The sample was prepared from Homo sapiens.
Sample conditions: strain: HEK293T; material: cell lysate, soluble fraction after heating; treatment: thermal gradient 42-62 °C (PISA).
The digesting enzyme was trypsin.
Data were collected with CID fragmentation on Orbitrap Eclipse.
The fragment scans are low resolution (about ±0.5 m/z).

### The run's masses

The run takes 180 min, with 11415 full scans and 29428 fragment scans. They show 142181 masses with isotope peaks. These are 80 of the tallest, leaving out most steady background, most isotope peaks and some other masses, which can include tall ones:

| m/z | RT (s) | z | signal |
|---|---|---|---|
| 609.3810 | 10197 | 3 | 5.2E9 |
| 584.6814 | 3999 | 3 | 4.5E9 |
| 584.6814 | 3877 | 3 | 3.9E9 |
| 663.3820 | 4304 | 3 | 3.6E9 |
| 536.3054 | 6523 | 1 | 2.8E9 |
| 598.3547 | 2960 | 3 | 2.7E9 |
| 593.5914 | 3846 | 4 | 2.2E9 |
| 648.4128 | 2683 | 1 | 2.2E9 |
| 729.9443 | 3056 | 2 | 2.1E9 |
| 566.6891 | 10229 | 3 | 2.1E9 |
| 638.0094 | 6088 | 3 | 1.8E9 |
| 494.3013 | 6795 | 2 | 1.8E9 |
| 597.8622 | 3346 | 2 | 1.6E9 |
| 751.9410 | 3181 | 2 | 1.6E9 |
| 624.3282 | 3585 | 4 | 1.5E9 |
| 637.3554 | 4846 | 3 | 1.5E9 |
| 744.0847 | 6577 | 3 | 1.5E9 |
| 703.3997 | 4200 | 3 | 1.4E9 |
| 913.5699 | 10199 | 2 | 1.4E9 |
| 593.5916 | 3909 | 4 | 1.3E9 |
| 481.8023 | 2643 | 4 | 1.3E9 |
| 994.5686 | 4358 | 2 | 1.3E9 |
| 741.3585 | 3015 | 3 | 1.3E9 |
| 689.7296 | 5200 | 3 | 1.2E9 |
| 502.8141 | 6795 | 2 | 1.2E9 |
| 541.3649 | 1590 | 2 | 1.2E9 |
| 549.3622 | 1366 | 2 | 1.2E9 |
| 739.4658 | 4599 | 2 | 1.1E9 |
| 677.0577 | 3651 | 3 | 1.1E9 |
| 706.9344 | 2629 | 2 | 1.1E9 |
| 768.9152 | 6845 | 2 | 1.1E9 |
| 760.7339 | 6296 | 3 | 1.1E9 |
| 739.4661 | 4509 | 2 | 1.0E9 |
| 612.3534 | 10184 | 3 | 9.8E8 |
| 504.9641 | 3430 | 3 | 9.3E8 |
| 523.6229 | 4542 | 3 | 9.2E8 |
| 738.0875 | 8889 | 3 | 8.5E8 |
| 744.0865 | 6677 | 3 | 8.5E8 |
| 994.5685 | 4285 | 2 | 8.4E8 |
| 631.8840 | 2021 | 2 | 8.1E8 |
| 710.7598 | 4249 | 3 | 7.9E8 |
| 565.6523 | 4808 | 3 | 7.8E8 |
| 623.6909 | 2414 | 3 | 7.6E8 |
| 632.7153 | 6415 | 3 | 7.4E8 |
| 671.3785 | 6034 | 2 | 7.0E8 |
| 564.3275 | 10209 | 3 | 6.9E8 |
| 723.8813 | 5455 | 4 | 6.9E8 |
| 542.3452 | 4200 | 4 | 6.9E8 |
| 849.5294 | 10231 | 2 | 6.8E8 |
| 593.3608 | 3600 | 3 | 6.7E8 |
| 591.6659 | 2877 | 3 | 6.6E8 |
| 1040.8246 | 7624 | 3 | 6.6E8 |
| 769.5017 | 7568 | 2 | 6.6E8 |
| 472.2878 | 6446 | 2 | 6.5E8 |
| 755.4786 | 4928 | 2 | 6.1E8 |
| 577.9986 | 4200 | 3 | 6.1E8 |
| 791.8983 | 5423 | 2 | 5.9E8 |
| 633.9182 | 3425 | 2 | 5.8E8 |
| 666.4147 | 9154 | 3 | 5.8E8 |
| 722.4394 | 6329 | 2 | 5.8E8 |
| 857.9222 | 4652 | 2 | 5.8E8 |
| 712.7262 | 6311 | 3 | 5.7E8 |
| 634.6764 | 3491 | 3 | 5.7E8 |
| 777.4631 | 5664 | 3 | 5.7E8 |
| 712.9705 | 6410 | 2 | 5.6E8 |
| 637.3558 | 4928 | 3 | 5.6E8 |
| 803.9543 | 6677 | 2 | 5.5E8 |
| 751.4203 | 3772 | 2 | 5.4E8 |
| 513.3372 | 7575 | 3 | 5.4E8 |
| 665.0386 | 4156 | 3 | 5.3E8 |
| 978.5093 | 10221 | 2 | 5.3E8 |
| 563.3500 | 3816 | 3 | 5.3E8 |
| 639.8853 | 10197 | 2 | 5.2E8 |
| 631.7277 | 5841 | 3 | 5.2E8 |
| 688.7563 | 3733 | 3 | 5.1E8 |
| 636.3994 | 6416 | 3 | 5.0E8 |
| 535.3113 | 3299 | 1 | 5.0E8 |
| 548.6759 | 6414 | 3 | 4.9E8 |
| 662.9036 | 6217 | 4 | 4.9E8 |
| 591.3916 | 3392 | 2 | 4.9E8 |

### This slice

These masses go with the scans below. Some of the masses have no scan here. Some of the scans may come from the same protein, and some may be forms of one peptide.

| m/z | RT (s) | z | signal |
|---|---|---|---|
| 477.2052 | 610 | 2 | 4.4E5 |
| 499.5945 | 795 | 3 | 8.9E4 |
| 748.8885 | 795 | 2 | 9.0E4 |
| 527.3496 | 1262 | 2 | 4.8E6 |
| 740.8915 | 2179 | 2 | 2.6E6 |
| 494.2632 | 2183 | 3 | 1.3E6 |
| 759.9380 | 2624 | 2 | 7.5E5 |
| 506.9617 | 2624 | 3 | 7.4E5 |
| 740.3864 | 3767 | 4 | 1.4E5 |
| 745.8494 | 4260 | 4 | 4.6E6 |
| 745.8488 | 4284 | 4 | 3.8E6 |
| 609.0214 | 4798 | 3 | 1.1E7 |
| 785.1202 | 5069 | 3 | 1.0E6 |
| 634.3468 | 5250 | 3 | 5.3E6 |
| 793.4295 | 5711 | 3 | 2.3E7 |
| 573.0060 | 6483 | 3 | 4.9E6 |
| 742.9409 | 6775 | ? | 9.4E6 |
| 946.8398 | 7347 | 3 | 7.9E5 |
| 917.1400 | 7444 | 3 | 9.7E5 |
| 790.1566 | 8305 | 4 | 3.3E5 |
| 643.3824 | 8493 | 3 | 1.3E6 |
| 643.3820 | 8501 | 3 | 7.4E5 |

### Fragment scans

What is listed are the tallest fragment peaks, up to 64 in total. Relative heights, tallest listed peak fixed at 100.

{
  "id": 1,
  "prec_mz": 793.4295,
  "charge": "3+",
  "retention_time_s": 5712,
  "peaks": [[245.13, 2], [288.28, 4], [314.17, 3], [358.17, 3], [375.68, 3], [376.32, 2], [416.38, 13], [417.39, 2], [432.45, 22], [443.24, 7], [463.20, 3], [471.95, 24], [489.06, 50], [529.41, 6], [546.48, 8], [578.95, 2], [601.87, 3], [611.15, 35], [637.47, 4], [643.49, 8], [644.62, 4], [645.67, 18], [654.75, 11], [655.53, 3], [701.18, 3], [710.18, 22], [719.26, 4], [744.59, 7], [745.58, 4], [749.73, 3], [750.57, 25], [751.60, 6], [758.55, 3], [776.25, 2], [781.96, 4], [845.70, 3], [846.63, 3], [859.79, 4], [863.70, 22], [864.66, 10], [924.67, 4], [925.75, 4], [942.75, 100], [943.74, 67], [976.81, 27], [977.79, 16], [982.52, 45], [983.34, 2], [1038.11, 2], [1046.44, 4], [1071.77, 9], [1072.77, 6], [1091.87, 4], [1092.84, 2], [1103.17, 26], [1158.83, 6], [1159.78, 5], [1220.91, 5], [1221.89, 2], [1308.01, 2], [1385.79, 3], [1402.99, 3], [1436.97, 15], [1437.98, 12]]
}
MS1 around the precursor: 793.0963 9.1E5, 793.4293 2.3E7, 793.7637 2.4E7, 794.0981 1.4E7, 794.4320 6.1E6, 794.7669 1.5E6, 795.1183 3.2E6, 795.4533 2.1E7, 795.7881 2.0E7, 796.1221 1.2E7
Plausible peptides:
  (tmtpro)-ASSSILIDESEPTTNIQIR: 99%
From: NSFL1 cofactor p47 (NSFL1C, Q9UNZ2)
Fragment assignments: y2 288.28; y3 416.38; y4 529.41; y5 643.49; y6 744.59; y8 942.75; y8++ 471.95; y9 1071.77; y10 1158.83; y12 1402.99; b1 376.32; b4 637.47; b5 750.57; b6 863.70; b6++ 432.45; b7 976.81; b7++ 489.06; b8 1091.87; b8++ 546.48; b9 1220.91; b9++ 611.15; b10 1308.01; b10++ 654.75; b11 1436.97; b11++ 719.26; b17++ 1046.44; y8-H2O 924.67; y12-NH3 1385.79; b10-H2O++ 645.67; b11-H2O++ 710.18; b14-H2O++ 859.79; y3 M+1 417.39; y6 M+1 745.58; b5 M+1 751.60; b6 M+1 864.66; y8 M+1 943.74; b7 M+1 977.79; y9 M+1 1072.77; b8 M+1 1092.84; b9 M+1 1221.89; b11 M+1 1437.98

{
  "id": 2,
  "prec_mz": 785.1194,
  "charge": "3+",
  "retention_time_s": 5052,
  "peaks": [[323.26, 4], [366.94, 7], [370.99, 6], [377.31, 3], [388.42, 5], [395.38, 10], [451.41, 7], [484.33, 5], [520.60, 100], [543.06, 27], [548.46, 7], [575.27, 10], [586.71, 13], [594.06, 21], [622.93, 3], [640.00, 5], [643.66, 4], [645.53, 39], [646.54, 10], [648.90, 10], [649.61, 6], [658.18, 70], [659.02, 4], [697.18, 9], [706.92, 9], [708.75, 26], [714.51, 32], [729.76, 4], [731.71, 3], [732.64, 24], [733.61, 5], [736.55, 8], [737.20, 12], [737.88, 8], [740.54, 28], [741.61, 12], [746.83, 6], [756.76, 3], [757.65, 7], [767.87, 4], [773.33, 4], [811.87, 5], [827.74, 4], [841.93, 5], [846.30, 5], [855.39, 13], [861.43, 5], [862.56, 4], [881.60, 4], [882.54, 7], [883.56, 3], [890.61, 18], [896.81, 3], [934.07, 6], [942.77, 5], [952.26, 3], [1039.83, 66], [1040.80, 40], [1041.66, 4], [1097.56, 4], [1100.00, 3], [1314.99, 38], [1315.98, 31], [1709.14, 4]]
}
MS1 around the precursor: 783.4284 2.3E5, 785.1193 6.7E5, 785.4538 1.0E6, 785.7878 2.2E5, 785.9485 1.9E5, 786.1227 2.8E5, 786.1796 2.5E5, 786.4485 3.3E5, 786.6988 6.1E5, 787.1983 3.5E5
Plausible peptides:
  (ac)-TSPC(cam)SPPLK(tmtpro)PPISPPK(tmtpro): 99%
From: Actin maturation protease (ACTMAP, Q5BKX5)
Fragment assignments: y1 451.41; y2 548.46; y3 645.53; y4 732.64; y4++ 366.94; y6 942.77; y7 1039.83; y7++ 520.60; y8++ 736.55; y10++ 841.93; y11+++ 594.06; y14+++ 708.75; y15+++ 737.88; b5 575.27; b8 882.54; b9 1314.99; b9++ 658.18; b12++ 811.87; b13 1709.14; b13++ 855.39; b15++ 952.26; y5-H2O 827.74; b9-H2O++ 648.90; b13-H2O++ 846.30; y3 M+1 646.54; y4 M+1 733.61; b8 M+1 883.56; y7 M+1 1040.80; b9 M+1 1315.98

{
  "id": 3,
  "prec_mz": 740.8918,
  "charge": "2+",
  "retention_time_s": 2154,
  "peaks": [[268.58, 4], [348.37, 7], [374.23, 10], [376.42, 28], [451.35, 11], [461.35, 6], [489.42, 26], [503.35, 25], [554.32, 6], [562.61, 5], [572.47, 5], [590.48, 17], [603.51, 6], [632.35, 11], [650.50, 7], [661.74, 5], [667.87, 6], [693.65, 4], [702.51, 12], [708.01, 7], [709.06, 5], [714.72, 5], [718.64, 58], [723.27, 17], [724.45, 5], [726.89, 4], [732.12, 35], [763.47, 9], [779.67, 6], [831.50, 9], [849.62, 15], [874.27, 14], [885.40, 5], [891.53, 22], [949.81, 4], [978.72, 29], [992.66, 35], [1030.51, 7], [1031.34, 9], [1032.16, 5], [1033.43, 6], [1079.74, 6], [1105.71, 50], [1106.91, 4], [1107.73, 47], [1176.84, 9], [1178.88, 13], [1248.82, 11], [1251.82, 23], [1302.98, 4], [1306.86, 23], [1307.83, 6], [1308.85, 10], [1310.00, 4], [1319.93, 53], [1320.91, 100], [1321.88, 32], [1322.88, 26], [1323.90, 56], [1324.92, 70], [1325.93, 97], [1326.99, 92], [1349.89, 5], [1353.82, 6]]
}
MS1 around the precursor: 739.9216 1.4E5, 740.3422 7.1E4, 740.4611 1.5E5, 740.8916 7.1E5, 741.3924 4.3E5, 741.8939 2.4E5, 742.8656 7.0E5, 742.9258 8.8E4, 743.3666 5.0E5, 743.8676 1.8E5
Plausible peptides:
  (tmtpro)-ALTQMEEAQR: 99%
From: Outer kinetochore KNL1 complex subunit ZWINT (ZWINT, O95229)
Fragment assignments: y3 374.23; y4 503.35; y5 632.35; y6 763.47; y7 891.53; y8 992.66; y9 1105.71; b1 376.42; b2 489.42; b3 590.48; b4 718.64; b5 849.62; b6 978.72; b7 1107.73; b8 1178.88; b9 1306.86; b3-H2O 572.47; a1 348.37; a2 461.35; a3 562.61; a7 1079.74; prec-H2O++ 732.12; y9 M+1 1106.91; b9 M+1 1307.83

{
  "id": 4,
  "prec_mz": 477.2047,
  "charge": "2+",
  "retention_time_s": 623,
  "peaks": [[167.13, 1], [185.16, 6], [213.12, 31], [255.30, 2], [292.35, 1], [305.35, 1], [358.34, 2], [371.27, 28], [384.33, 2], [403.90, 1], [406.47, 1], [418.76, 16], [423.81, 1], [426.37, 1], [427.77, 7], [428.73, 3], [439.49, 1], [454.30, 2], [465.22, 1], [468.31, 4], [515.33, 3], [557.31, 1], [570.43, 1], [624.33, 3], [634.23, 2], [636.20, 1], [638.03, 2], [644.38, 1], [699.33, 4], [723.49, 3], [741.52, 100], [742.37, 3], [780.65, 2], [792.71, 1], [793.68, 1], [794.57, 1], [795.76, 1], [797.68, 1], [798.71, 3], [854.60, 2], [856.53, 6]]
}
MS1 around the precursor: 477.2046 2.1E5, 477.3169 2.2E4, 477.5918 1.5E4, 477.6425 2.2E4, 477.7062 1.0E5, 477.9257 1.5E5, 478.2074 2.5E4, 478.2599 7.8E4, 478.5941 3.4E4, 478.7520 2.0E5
Plausible peptides: unassigned

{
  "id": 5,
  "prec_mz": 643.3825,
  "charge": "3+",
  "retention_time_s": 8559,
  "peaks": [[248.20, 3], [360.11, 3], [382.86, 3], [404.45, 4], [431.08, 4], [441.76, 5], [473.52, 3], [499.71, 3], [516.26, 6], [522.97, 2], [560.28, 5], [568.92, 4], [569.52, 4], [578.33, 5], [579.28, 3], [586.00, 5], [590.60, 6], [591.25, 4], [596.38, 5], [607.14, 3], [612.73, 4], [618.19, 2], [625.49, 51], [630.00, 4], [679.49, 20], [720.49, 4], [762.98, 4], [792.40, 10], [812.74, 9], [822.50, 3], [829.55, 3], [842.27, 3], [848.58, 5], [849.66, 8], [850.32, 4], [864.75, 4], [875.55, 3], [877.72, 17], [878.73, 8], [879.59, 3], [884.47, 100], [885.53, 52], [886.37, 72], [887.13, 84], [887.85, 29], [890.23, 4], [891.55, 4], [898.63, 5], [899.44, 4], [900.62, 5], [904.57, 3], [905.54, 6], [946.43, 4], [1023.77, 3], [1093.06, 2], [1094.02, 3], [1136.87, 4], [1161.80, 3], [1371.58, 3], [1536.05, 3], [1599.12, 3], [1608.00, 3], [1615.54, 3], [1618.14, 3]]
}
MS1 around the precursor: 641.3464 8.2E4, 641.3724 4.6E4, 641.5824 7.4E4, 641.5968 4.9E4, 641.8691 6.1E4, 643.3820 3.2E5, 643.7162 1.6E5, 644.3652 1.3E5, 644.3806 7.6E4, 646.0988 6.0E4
Plausible peptides:
  (tmtpro)-VC(cam)DLIMTAIK(tmtpro)R: 99%
From: E3 ubiquitin-protein ligase HUWE1 (HUWE1, Q7Z6Z7)
Fragment assignments: y3 720.49; y6 1023.77; y7 1136.87; y7++ 568.92; y8++ 625.49; y10++ 762.98; b1 404.45; b3 679.49; b4 792.40; b5 905.54; b10++ 877.72

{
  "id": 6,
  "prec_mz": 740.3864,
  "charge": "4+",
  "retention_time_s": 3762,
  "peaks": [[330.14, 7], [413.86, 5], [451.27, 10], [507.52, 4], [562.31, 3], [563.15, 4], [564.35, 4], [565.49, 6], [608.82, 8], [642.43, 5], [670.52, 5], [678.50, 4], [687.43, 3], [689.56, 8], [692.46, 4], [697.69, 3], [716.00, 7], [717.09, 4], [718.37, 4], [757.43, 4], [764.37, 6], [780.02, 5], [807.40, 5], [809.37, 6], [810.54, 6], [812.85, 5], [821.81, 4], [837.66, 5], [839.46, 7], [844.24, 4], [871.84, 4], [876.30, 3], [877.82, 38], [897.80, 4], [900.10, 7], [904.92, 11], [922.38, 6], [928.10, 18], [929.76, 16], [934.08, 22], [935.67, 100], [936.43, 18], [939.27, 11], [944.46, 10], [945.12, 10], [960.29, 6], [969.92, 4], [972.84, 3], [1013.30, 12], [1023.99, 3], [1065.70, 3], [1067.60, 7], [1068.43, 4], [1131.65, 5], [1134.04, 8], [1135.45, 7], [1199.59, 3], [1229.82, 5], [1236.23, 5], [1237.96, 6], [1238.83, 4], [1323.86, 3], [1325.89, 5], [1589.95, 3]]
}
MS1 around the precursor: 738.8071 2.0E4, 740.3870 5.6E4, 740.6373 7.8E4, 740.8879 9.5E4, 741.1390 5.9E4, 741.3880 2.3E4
Plausible peptides: no reliable match

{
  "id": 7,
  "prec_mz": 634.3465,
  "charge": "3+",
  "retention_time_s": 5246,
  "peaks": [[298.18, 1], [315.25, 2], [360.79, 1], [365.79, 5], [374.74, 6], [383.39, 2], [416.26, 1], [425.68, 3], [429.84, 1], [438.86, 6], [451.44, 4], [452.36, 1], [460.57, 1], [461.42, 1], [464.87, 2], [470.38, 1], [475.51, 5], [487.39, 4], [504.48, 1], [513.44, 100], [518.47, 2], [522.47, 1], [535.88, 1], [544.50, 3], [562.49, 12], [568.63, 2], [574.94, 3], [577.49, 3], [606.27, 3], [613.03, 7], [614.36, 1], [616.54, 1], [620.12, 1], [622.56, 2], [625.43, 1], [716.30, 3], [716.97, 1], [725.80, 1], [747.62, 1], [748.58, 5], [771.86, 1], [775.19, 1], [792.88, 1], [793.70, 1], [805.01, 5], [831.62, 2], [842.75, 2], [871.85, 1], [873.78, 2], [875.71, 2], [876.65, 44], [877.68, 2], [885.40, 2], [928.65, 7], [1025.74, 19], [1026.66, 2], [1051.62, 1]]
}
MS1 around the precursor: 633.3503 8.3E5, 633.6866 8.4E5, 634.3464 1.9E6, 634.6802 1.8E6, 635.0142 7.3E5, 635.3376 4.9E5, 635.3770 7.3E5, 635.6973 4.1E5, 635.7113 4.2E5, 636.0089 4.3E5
Plausible peptides:
  (tmtpro)-GLSWQPPPYTPTPR: 99%
From: E3 ubiquitin-protein ligase HUWE1 (HUWE1, Q7Z6Z7)
Fragment assignments: y8 928.65; y9 1025.74; y9++ 513.44; y10++ 577.49; b2 475.51; b3 562.49; b4 748.58; b5 876.65; b3-H2O 544.50; b5 M+1 877.68; y9 M+1 1026.66

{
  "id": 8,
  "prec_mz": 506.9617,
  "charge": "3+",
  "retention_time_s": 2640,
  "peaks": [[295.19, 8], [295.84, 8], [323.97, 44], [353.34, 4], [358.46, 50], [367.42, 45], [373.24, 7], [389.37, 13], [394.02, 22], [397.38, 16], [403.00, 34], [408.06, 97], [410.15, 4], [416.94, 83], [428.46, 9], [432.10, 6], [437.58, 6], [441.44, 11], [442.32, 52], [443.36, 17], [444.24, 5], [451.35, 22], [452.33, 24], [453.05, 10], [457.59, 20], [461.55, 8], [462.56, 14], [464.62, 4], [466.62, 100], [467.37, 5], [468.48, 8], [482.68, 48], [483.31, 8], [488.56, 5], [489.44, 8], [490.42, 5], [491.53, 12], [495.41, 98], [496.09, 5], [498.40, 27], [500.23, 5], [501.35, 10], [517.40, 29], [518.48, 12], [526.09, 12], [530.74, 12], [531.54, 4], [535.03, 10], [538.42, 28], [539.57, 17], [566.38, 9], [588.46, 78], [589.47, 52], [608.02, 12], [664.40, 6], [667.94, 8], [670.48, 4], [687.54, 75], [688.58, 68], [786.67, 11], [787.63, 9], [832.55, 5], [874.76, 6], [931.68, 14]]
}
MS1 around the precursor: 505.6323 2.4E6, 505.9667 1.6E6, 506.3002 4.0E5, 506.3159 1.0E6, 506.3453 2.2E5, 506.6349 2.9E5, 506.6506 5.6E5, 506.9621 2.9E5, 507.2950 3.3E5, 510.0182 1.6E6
Plausible peptides:
  (tmtpro)-HFGSVVAQTIR: 99%
From: FAS-associated factor 1 (FAF1, Q9UNN5)
Fragment assignments: y3 389.37; y4 517.40; y5 588.46; y6 687.54; y7 786.67; y7++ 394.02; y8++ 437.58; b1 442.32; b3++ 323.97; b4++ 367.42; b5 832.55; b5++ 416.94; b6 931.68; b6++ 466.62; y6-NH3 670.48; y8-H2O++ 428.46; b5-H2O++ 408.06; b6-H2O++ or y9-NH3++ 457.59; prec-H2O+++ 501.35; b1 M+1 443.36; y4 M+1 518.48

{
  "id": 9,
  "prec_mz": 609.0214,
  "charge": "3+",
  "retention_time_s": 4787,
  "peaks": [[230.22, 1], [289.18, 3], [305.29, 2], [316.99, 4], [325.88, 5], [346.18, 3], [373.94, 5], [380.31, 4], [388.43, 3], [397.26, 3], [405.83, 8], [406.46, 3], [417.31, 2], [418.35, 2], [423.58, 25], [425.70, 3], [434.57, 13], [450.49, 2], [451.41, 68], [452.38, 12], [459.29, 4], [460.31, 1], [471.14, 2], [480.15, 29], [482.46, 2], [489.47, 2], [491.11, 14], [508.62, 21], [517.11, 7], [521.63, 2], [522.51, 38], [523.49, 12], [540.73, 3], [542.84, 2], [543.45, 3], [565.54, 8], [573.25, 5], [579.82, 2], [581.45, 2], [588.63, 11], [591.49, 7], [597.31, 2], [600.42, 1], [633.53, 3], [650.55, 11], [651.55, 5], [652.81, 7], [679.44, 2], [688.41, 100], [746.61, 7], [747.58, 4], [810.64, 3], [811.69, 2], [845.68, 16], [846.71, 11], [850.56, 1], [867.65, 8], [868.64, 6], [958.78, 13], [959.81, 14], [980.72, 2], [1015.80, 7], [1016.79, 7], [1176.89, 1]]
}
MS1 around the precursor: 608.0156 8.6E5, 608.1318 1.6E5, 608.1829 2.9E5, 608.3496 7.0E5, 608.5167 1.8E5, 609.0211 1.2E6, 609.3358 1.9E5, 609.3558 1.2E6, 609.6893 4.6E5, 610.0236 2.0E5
Plausible peptides:
  (tmtpro)-LAQEVLGC(cam)QAK(tmtpro): 99%
From: Actin maturation protease (ACTMAP, Q5BKX5)
Fragment assignments: y1 451.41; y2 522.51; y3 650.55; y3++ 325.88; y4 810.64; y4++ 405.83; y5 867.65; y5++ 434.57; y6 980.72; y6++ 491.11; b2 489.47; b4 746.61; b5 845.68; b5++ 423.58; b6 958.78; b6++ 480.15; b7 1015.80; b7++ 508.62; b8++ 588.63; y3-NH3 633.53; y1 M+1 452.38; y2 M+1 523.49; y3 M+1 651.55; b4 M+1 747.58; b5 M+1 846.71

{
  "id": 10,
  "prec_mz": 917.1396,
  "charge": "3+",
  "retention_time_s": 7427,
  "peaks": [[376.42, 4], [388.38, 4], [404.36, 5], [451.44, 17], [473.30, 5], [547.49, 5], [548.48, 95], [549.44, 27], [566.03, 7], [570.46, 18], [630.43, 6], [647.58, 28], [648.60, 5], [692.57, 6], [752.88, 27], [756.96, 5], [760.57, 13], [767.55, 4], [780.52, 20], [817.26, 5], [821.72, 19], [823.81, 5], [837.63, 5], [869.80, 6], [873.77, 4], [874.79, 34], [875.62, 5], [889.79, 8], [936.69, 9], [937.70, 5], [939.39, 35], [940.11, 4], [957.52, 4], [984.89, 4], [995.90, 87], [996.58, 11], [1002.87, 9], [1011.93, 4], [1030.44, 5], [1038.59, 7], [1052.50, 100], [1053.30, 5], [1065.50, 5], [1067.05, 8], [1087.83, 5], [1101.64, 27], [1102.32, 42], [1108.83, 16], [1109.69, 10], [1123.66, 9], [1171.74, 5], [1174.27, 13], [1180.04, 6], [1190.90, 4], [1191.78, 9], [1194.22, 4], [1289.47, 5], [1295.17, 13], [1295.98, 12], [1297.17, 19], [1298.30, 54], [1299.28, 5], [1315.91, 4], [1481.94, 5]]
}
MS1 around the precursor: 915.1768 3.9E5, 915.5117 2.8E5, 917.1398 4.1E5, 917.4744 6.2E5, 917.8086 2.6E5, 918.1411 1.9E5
Plausible peptides:
  (tmtpro)-VTFQGVGDEEDEDEIIVPK(tmtpro) with a sodium ion in place of a proton (+21.982 Da) (unlocalised): 90%
From: CD2 antigen cytoplasmic tail-binding protein 2 (CD2BP2, O95400)
Fragment assignments: y1 451.44; y2 548.48; y3 647.58; y4 760.57; y5 873.77; y6 1002.87; y9++ 692.57; y10++ 756.96; y11++ 821.72; b1 404.36; b4 780.52; b5 837.63; b6 936.69; b8 1108.83; b11 1481.94; b13++ 874.79; b14++ 939.39; b15++ 995.90; b17++ 1101.64; y3-NH3 630.43; a1 376.42; y2 M+1 549.44; y3 M+1 648.60; b6 M+1 937.70; b8 M+1 1109.69

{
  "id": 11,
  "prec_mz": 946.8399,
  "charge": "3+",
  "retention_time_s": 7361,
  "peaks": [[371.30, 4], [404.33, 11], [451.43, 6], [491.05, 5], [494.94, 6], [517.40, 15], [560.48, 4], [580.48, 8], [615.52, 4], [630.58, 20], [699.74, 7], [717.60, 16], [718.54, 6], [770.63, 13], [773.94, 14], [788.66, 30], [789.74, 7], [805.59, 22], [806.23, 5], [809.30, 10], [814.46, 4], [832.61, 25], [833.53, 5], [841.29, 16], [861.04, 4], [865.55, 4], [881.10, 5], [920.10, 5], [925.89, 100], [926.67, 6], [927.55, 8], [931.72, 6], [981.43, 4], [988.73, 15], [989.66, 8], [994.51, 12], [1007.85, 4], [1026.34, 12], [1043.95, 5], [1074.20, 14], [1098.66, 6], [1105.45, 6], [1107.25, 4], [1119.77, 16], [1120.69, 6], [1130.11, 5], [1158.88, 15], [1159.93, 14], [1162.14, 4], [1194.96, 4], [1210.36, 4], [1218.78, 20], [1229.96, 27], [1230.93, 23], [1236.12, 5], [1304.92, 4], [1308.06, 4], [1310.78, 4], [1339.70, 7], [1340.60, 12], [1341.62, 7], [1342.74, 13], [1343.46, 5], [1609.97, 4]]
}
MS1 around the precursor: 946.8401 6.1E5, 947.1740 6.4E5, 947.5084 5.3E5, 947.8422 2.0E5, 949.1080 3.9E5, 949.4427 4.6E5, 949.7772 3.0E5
Plausible peptides: no confident match

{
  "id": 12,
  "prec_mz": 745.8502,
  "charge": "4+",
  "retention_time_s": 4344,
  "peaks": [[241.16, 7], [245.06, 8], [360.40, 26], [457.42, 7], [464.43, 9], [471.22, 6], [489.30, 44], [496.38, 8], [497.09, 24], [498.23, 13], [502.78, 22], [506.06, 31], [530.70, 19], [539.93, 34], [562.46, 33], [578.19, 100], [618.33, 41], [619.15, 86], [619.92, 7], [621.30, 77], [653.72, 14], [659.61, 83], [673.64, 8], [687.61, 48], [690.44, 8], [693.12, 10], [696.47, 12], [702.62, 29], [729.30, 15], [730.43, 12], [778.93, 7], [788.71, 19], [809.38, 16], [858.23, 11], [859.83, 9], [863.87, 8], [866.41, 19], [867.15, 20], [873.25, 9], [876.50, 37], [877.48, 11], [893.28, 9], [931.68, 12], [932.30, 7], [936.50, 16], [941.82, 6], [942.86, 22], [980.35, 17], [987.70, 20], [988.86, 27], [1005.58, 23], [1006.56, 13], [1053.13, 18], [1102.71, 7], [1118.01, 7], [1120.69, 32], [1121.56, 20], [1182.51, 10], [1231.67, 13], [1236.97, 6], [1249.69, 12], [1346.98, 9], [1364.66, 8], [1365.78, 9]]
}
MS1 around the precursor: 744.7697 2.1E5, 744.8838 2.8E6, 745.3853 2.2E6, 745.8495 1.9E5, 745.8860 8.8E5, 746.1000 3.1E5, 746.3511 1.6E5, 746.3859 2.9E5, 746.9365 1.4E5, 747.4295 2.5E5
Plausible peptides:
  (tmtpro)-VTSFRDLIHDQDEDEEEEEGQR: 99%
From: NSFL1 cofactor p47 (NSFL1C, Q9UNZ2)
Fragment assignments: y3 360.40; y4 489.30; y5 618.33; y7 876.50; y8 1005.58; y9 1120.69; y10 1249.69; y11 1364.66; y14++ 873.25; b6++ 506.06; b7++ 562.46; b8 1236.97; b8++ 619.15; b9++ 687.61; b11++ 809.38; b11+++ 539.93; b12++ 866.41; b12+++ 578.19; b13+++ 621.30; b14++ 988.86; b14+++ 659.61; b15++ 1053.13; b15+++ 702.62; b16++ 1118.01; b17++ 1182.51; b17+++ 788.71; b21+++ 936.50; y4-H2O 471.22; y9-H2O 1102.71; y10-H2O 1231.67; y14-H2O++ 863.87; y7 M+1 877.48; y8 M+1 1006.56

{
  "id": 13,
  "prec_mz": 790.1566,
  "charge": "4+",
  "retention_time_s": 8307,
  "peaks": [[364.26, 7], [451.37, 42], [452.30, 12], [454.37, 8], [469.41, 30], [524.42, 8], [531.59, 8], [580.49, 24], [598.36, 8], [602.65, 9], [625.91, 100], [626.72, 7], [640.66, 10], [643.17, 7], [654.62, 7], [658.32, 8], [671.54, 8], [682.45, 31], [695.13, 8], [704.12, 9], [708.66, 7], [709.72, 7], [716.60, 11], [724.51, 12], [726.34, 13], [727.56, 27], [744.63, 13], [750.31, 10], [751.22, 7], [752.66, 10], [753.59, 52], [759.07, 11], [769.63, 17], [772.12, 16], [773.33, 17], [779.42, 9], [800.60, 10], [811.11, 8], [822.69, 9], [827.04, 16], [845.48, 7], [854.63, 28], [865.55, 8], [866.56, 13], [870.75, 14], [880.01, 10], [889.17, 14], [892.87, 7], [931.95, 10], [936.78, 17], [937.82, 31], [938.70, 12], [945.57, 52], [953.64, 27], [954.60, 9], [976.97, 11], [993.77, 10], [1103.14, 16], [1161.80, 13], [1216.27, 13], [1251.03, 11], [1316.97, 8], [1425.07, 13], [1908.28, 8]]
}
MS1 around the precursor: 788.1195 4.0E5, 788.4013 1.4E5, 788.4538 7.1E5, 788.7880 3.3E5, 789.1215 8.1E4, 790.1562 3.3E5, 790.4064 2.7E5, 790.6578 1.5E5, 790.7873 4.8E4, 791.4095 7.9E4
Plausible peptides:
  (tmtpro)-ENSSGSSPLDQVDSSLPSEPIFEK(tmtpro): 99%
From: E3 ubiquitin-protein ligase Praja-2 (PJA2, O43164)
Fragment assignments: y1 451.37; y2 580.49; y3 727.56; y3++ 364.26; y5 937.82; y5++ 469.41; y8++ 625.91; y9++ 682.45; y11++ 769.63; y12++ 827.04; y17++ 1103.14; b5 779.42; b6 866.56; b7 953.64; b11++ 704.12; b12++ 753.59; b13++ 811.11; b14++ 854.63; b21++ 1216.27; y4-H2O 822.69; b12-H2O++ 744.63; b14-H2O++ 845.48; b15-H2O++ 889.17; b16-H2O++ 945.57; y1 M+1 452.30; y5 M+1 938.70

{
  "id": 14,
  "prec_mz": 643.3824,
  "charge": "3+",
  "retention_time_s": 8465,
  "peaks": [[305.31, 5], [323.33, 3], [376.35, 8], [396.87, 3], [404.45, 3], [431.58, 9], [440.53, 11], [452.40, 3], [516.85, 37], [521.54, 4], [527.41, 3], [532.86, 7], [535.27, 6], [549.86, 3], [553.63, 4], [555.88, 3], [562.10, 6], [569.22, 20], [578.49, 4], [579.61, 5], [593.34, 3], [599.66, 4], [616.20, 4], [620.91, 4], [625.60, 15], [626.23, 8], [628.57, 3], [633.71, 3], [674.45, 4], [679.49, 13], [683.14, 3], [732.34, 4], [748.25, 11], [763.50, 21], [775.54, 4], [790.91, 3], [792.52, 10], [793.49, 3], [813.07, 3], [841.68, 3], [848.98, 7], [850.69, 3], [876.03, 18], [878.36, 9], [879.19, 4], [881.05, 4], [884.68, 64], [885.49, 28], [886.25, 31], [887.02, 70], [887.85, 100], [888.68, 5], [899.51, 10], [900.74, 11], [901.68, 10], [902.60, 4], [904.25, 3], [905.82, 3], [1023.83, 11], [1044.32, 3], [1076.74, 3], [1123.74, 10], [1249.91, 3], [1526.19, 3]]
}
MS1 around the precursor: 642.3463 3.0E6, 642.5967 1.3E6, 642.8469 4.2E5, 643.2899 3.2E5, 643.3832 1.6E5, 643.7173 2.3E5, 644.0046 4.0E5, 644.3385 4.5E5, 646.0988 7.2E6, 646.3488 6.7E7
The same precursor as scan 5, but 2 min earlier. The peaks in common include that scan's b1, b3, b4, y6 and y8++.
Plausible peptides:
  (tmtpro)-VC(cam)DLIMTAIK(tmtpro)R: 90%
From: E3 ubiquitin-protein ligase HUWE1 (HUWE1, Q7Z6Z7)
Fragment assignments: y6 1023.83; y8 1249.91; y8++ 625.60; y9++ 683.14; b1 404.45; b3 679.49; b4 792.52; a1 376.35; y7++ or b7++ 569.22; b4 M+1 793.49

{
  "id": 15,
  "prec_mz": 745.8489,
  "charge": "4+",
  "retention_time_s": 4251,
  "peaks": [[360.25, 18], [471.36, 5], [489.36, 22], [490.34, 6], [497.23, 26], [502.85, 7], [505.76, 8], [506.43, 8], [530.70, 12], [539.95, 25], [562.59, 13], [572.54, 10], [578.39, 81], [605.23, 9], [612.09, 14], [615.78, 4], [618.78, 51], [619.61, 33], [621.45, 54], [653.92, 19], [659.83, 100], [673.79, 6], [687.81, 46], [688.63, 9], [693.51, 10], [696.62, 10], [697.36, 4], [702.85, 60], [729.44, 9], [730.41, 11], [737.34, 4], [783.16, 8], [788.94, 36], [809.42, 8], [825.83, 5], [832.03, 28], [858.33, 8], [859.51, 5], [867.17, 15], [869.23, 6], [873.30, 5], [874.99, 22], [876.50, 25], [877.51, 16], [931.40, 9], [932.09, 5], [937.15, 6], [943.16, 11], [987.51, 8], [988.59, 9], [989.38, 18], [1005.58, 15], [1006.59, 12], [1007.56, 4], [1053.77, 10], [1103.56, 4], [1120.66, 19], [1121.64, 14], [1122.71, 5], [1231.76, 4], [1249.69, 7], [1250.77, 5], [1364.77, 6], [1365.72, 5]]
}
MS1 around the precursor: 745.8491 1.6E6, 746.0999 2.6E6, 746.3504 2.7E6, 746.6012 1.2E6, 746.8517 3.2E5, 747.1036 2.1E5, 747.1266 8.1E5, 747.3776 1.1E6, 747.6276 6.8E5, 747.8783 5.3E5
The same precursor as scan 12, but 2 min earlier. The peaks in common include that scan's y3, y4, y7, y8, y9, y10, y11 and y14++.
Plausible peptides:
  (tmtpro)-VTSFRDLIHDQDEDEEEEEGQR: 99%
From: NSFL1 cofactor p47 (NSFL1C, Q9UNZ2)
Fragment assignments: y3 360.25; y4 489.36; y7 876.50; y8 1005.58; y9 1120.66; y10 1249.69; y11 1364.77; y14++ 873.30; b7++ 562.59; b9++ 687.81; b11+++ 539.95; b12+++ 578.39; b13++ 931.40; b13+++ 621.45; b14+++ 659.83; y4-H2O 471.36; y6-H2O 729.44; y6-NH3 730.41; y8-H2O 987.51; y9-NH3 1103.56; b8++ or y5 618.78; b14++ or y8-NH3 988.59; y4 M+1 490.34; y7 M+1 877.51; y8 M+1 1006.59; y10 M+1 1250.77; y11 M+1 1365.72

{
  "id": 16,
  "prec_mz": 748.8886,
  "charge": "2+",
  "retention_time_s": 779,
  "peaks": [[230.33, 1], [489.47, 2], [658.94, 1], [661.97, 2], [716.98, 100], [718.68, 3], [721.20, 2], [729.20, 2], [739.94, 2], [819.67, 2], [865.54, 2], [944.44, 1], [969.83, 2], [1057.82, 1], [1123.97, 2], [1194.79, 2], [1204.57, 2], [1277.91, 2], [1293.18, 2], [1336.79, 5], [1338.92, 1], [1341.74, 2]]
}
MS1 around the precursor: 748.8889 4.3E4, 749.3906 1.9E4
Compared with scan 3, the neutral mass is about 15.99 Da heavier. Recurring here: that scan's b2 and b4. Shifted by that mass: that scan's b5 to 865.54, b7 to 1123.97, b8 to 1194.79.
Plausible peptides:
  (tmtpro)-ALTQM(ox)EEAQR: 90%
From: Outer kinetochore KNL1 complex subunit ZWINT (ZWINT, O95229)
Fragment assignments: b2 489.47; b4 718.68; b5 865.54; b7 1123.97; b8 1194.79

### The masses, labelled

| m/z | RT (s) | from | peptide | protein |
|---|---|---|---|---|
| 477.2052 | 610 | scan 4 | unassigned | - |
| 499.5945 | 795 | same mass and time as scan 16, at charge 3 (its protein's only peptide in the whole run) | (tmtpro)-ALTQM(ox)EEAQR | ZWINT (rests on one peptide) |
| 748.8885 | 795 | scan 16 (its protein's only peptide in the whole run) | (tmtpro)-ALTQM(ox)EEAQR | ZWINT (rests on one peptide) |
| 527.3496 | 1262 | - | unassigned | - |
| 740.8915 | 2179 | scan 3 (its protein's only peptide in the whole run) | (tmtpro)-ALTQMEEAQR | ZWINT (rests on one peptide) |
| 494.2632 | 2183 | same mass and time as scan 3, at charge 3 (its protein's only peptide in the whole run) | (tmtpro)-ALTQMEEAQR | ZWINT (rests on one peptide) |
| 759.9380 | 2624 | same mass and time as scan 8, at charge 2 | (tmtpro)-HFGSVVAQTIR | FAF1 |
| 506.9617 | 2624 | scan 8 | (tmtpro)-HFGSVVAQTIR | FAF1 |
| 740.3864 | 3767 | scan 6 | unassigned | - |
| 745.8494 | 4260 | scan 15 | (tmtpro)-VTSFRDLIHDQDEDEEEEEGQR | NSFL1C |
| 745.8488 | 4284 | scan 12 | (tmtpro)-VTSFRDLIHDQDEDEEEEEGQR | NSFL1C |
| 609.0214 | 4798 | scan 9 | (tmtpro)-LAQEVLGC(cam)QAK(tmtpro) | ACTMAP |
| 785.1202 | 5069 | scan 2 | (ac)-TSPC(cam)SPPLK(tmtpro)PPISPPK(tmtpro) | ACTMAP |
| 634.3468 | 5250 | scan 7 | (tmtpro)-GLSWQPPPYTPTPR | HUWE1 |
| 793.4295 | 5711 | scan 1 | (tmtpro)-ASSSILIDESEPTTNIQIR | NSFL1C |
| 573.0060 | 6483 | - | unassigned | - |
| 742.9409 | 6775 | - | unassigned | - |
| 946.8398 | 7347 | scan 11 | unassigned | - |
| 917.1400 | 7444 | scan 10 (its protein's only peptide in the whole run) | (tmtpro)-VTFQGVGDEEDEDEIIVPK(tmtpro) plus a sodium ion in place of a proton (+21.982 Da), site not determined | CD2BP2 (rests on one peptide) |
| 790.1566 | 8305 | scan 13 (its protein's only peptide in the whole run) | (tmtpro)-ENSSGSSPLDQVDSSLPSEPIFEK(tmtpro) | PJA2 (rests on one peptide) |
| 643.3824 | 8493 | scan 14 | (tmtpro)-VC(cam)DLIMTAIK(tmtpro)R | HUWE1 |
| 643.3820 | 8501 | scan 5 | (tmtpro)-VC(cam)DLIMTAIK(tmtpro)R | HUWE1 |

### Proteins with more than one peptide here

- Scans 1, 12 and 15: 2 peptides of NSFL1 cofactor p47 (NSFL1C, Q9UNZ2). These scans cover residues 72-93 and 283-301 of its 370 residues.
- Scans 2 and 9: 2 peptides of Actin maturation protease (ACTMAP, Q5BKX5). These scans cover residues 2-17 and 179-189 of its 351 residues.
- Scans 5, 7 and 14: 2 peptides of E3 ubiquitin-protein ligase HUWE1 (HUWE1, Q7Z6Z7). These scans cover residues 1112-1125 and 1461-1471 of its 4374 residues.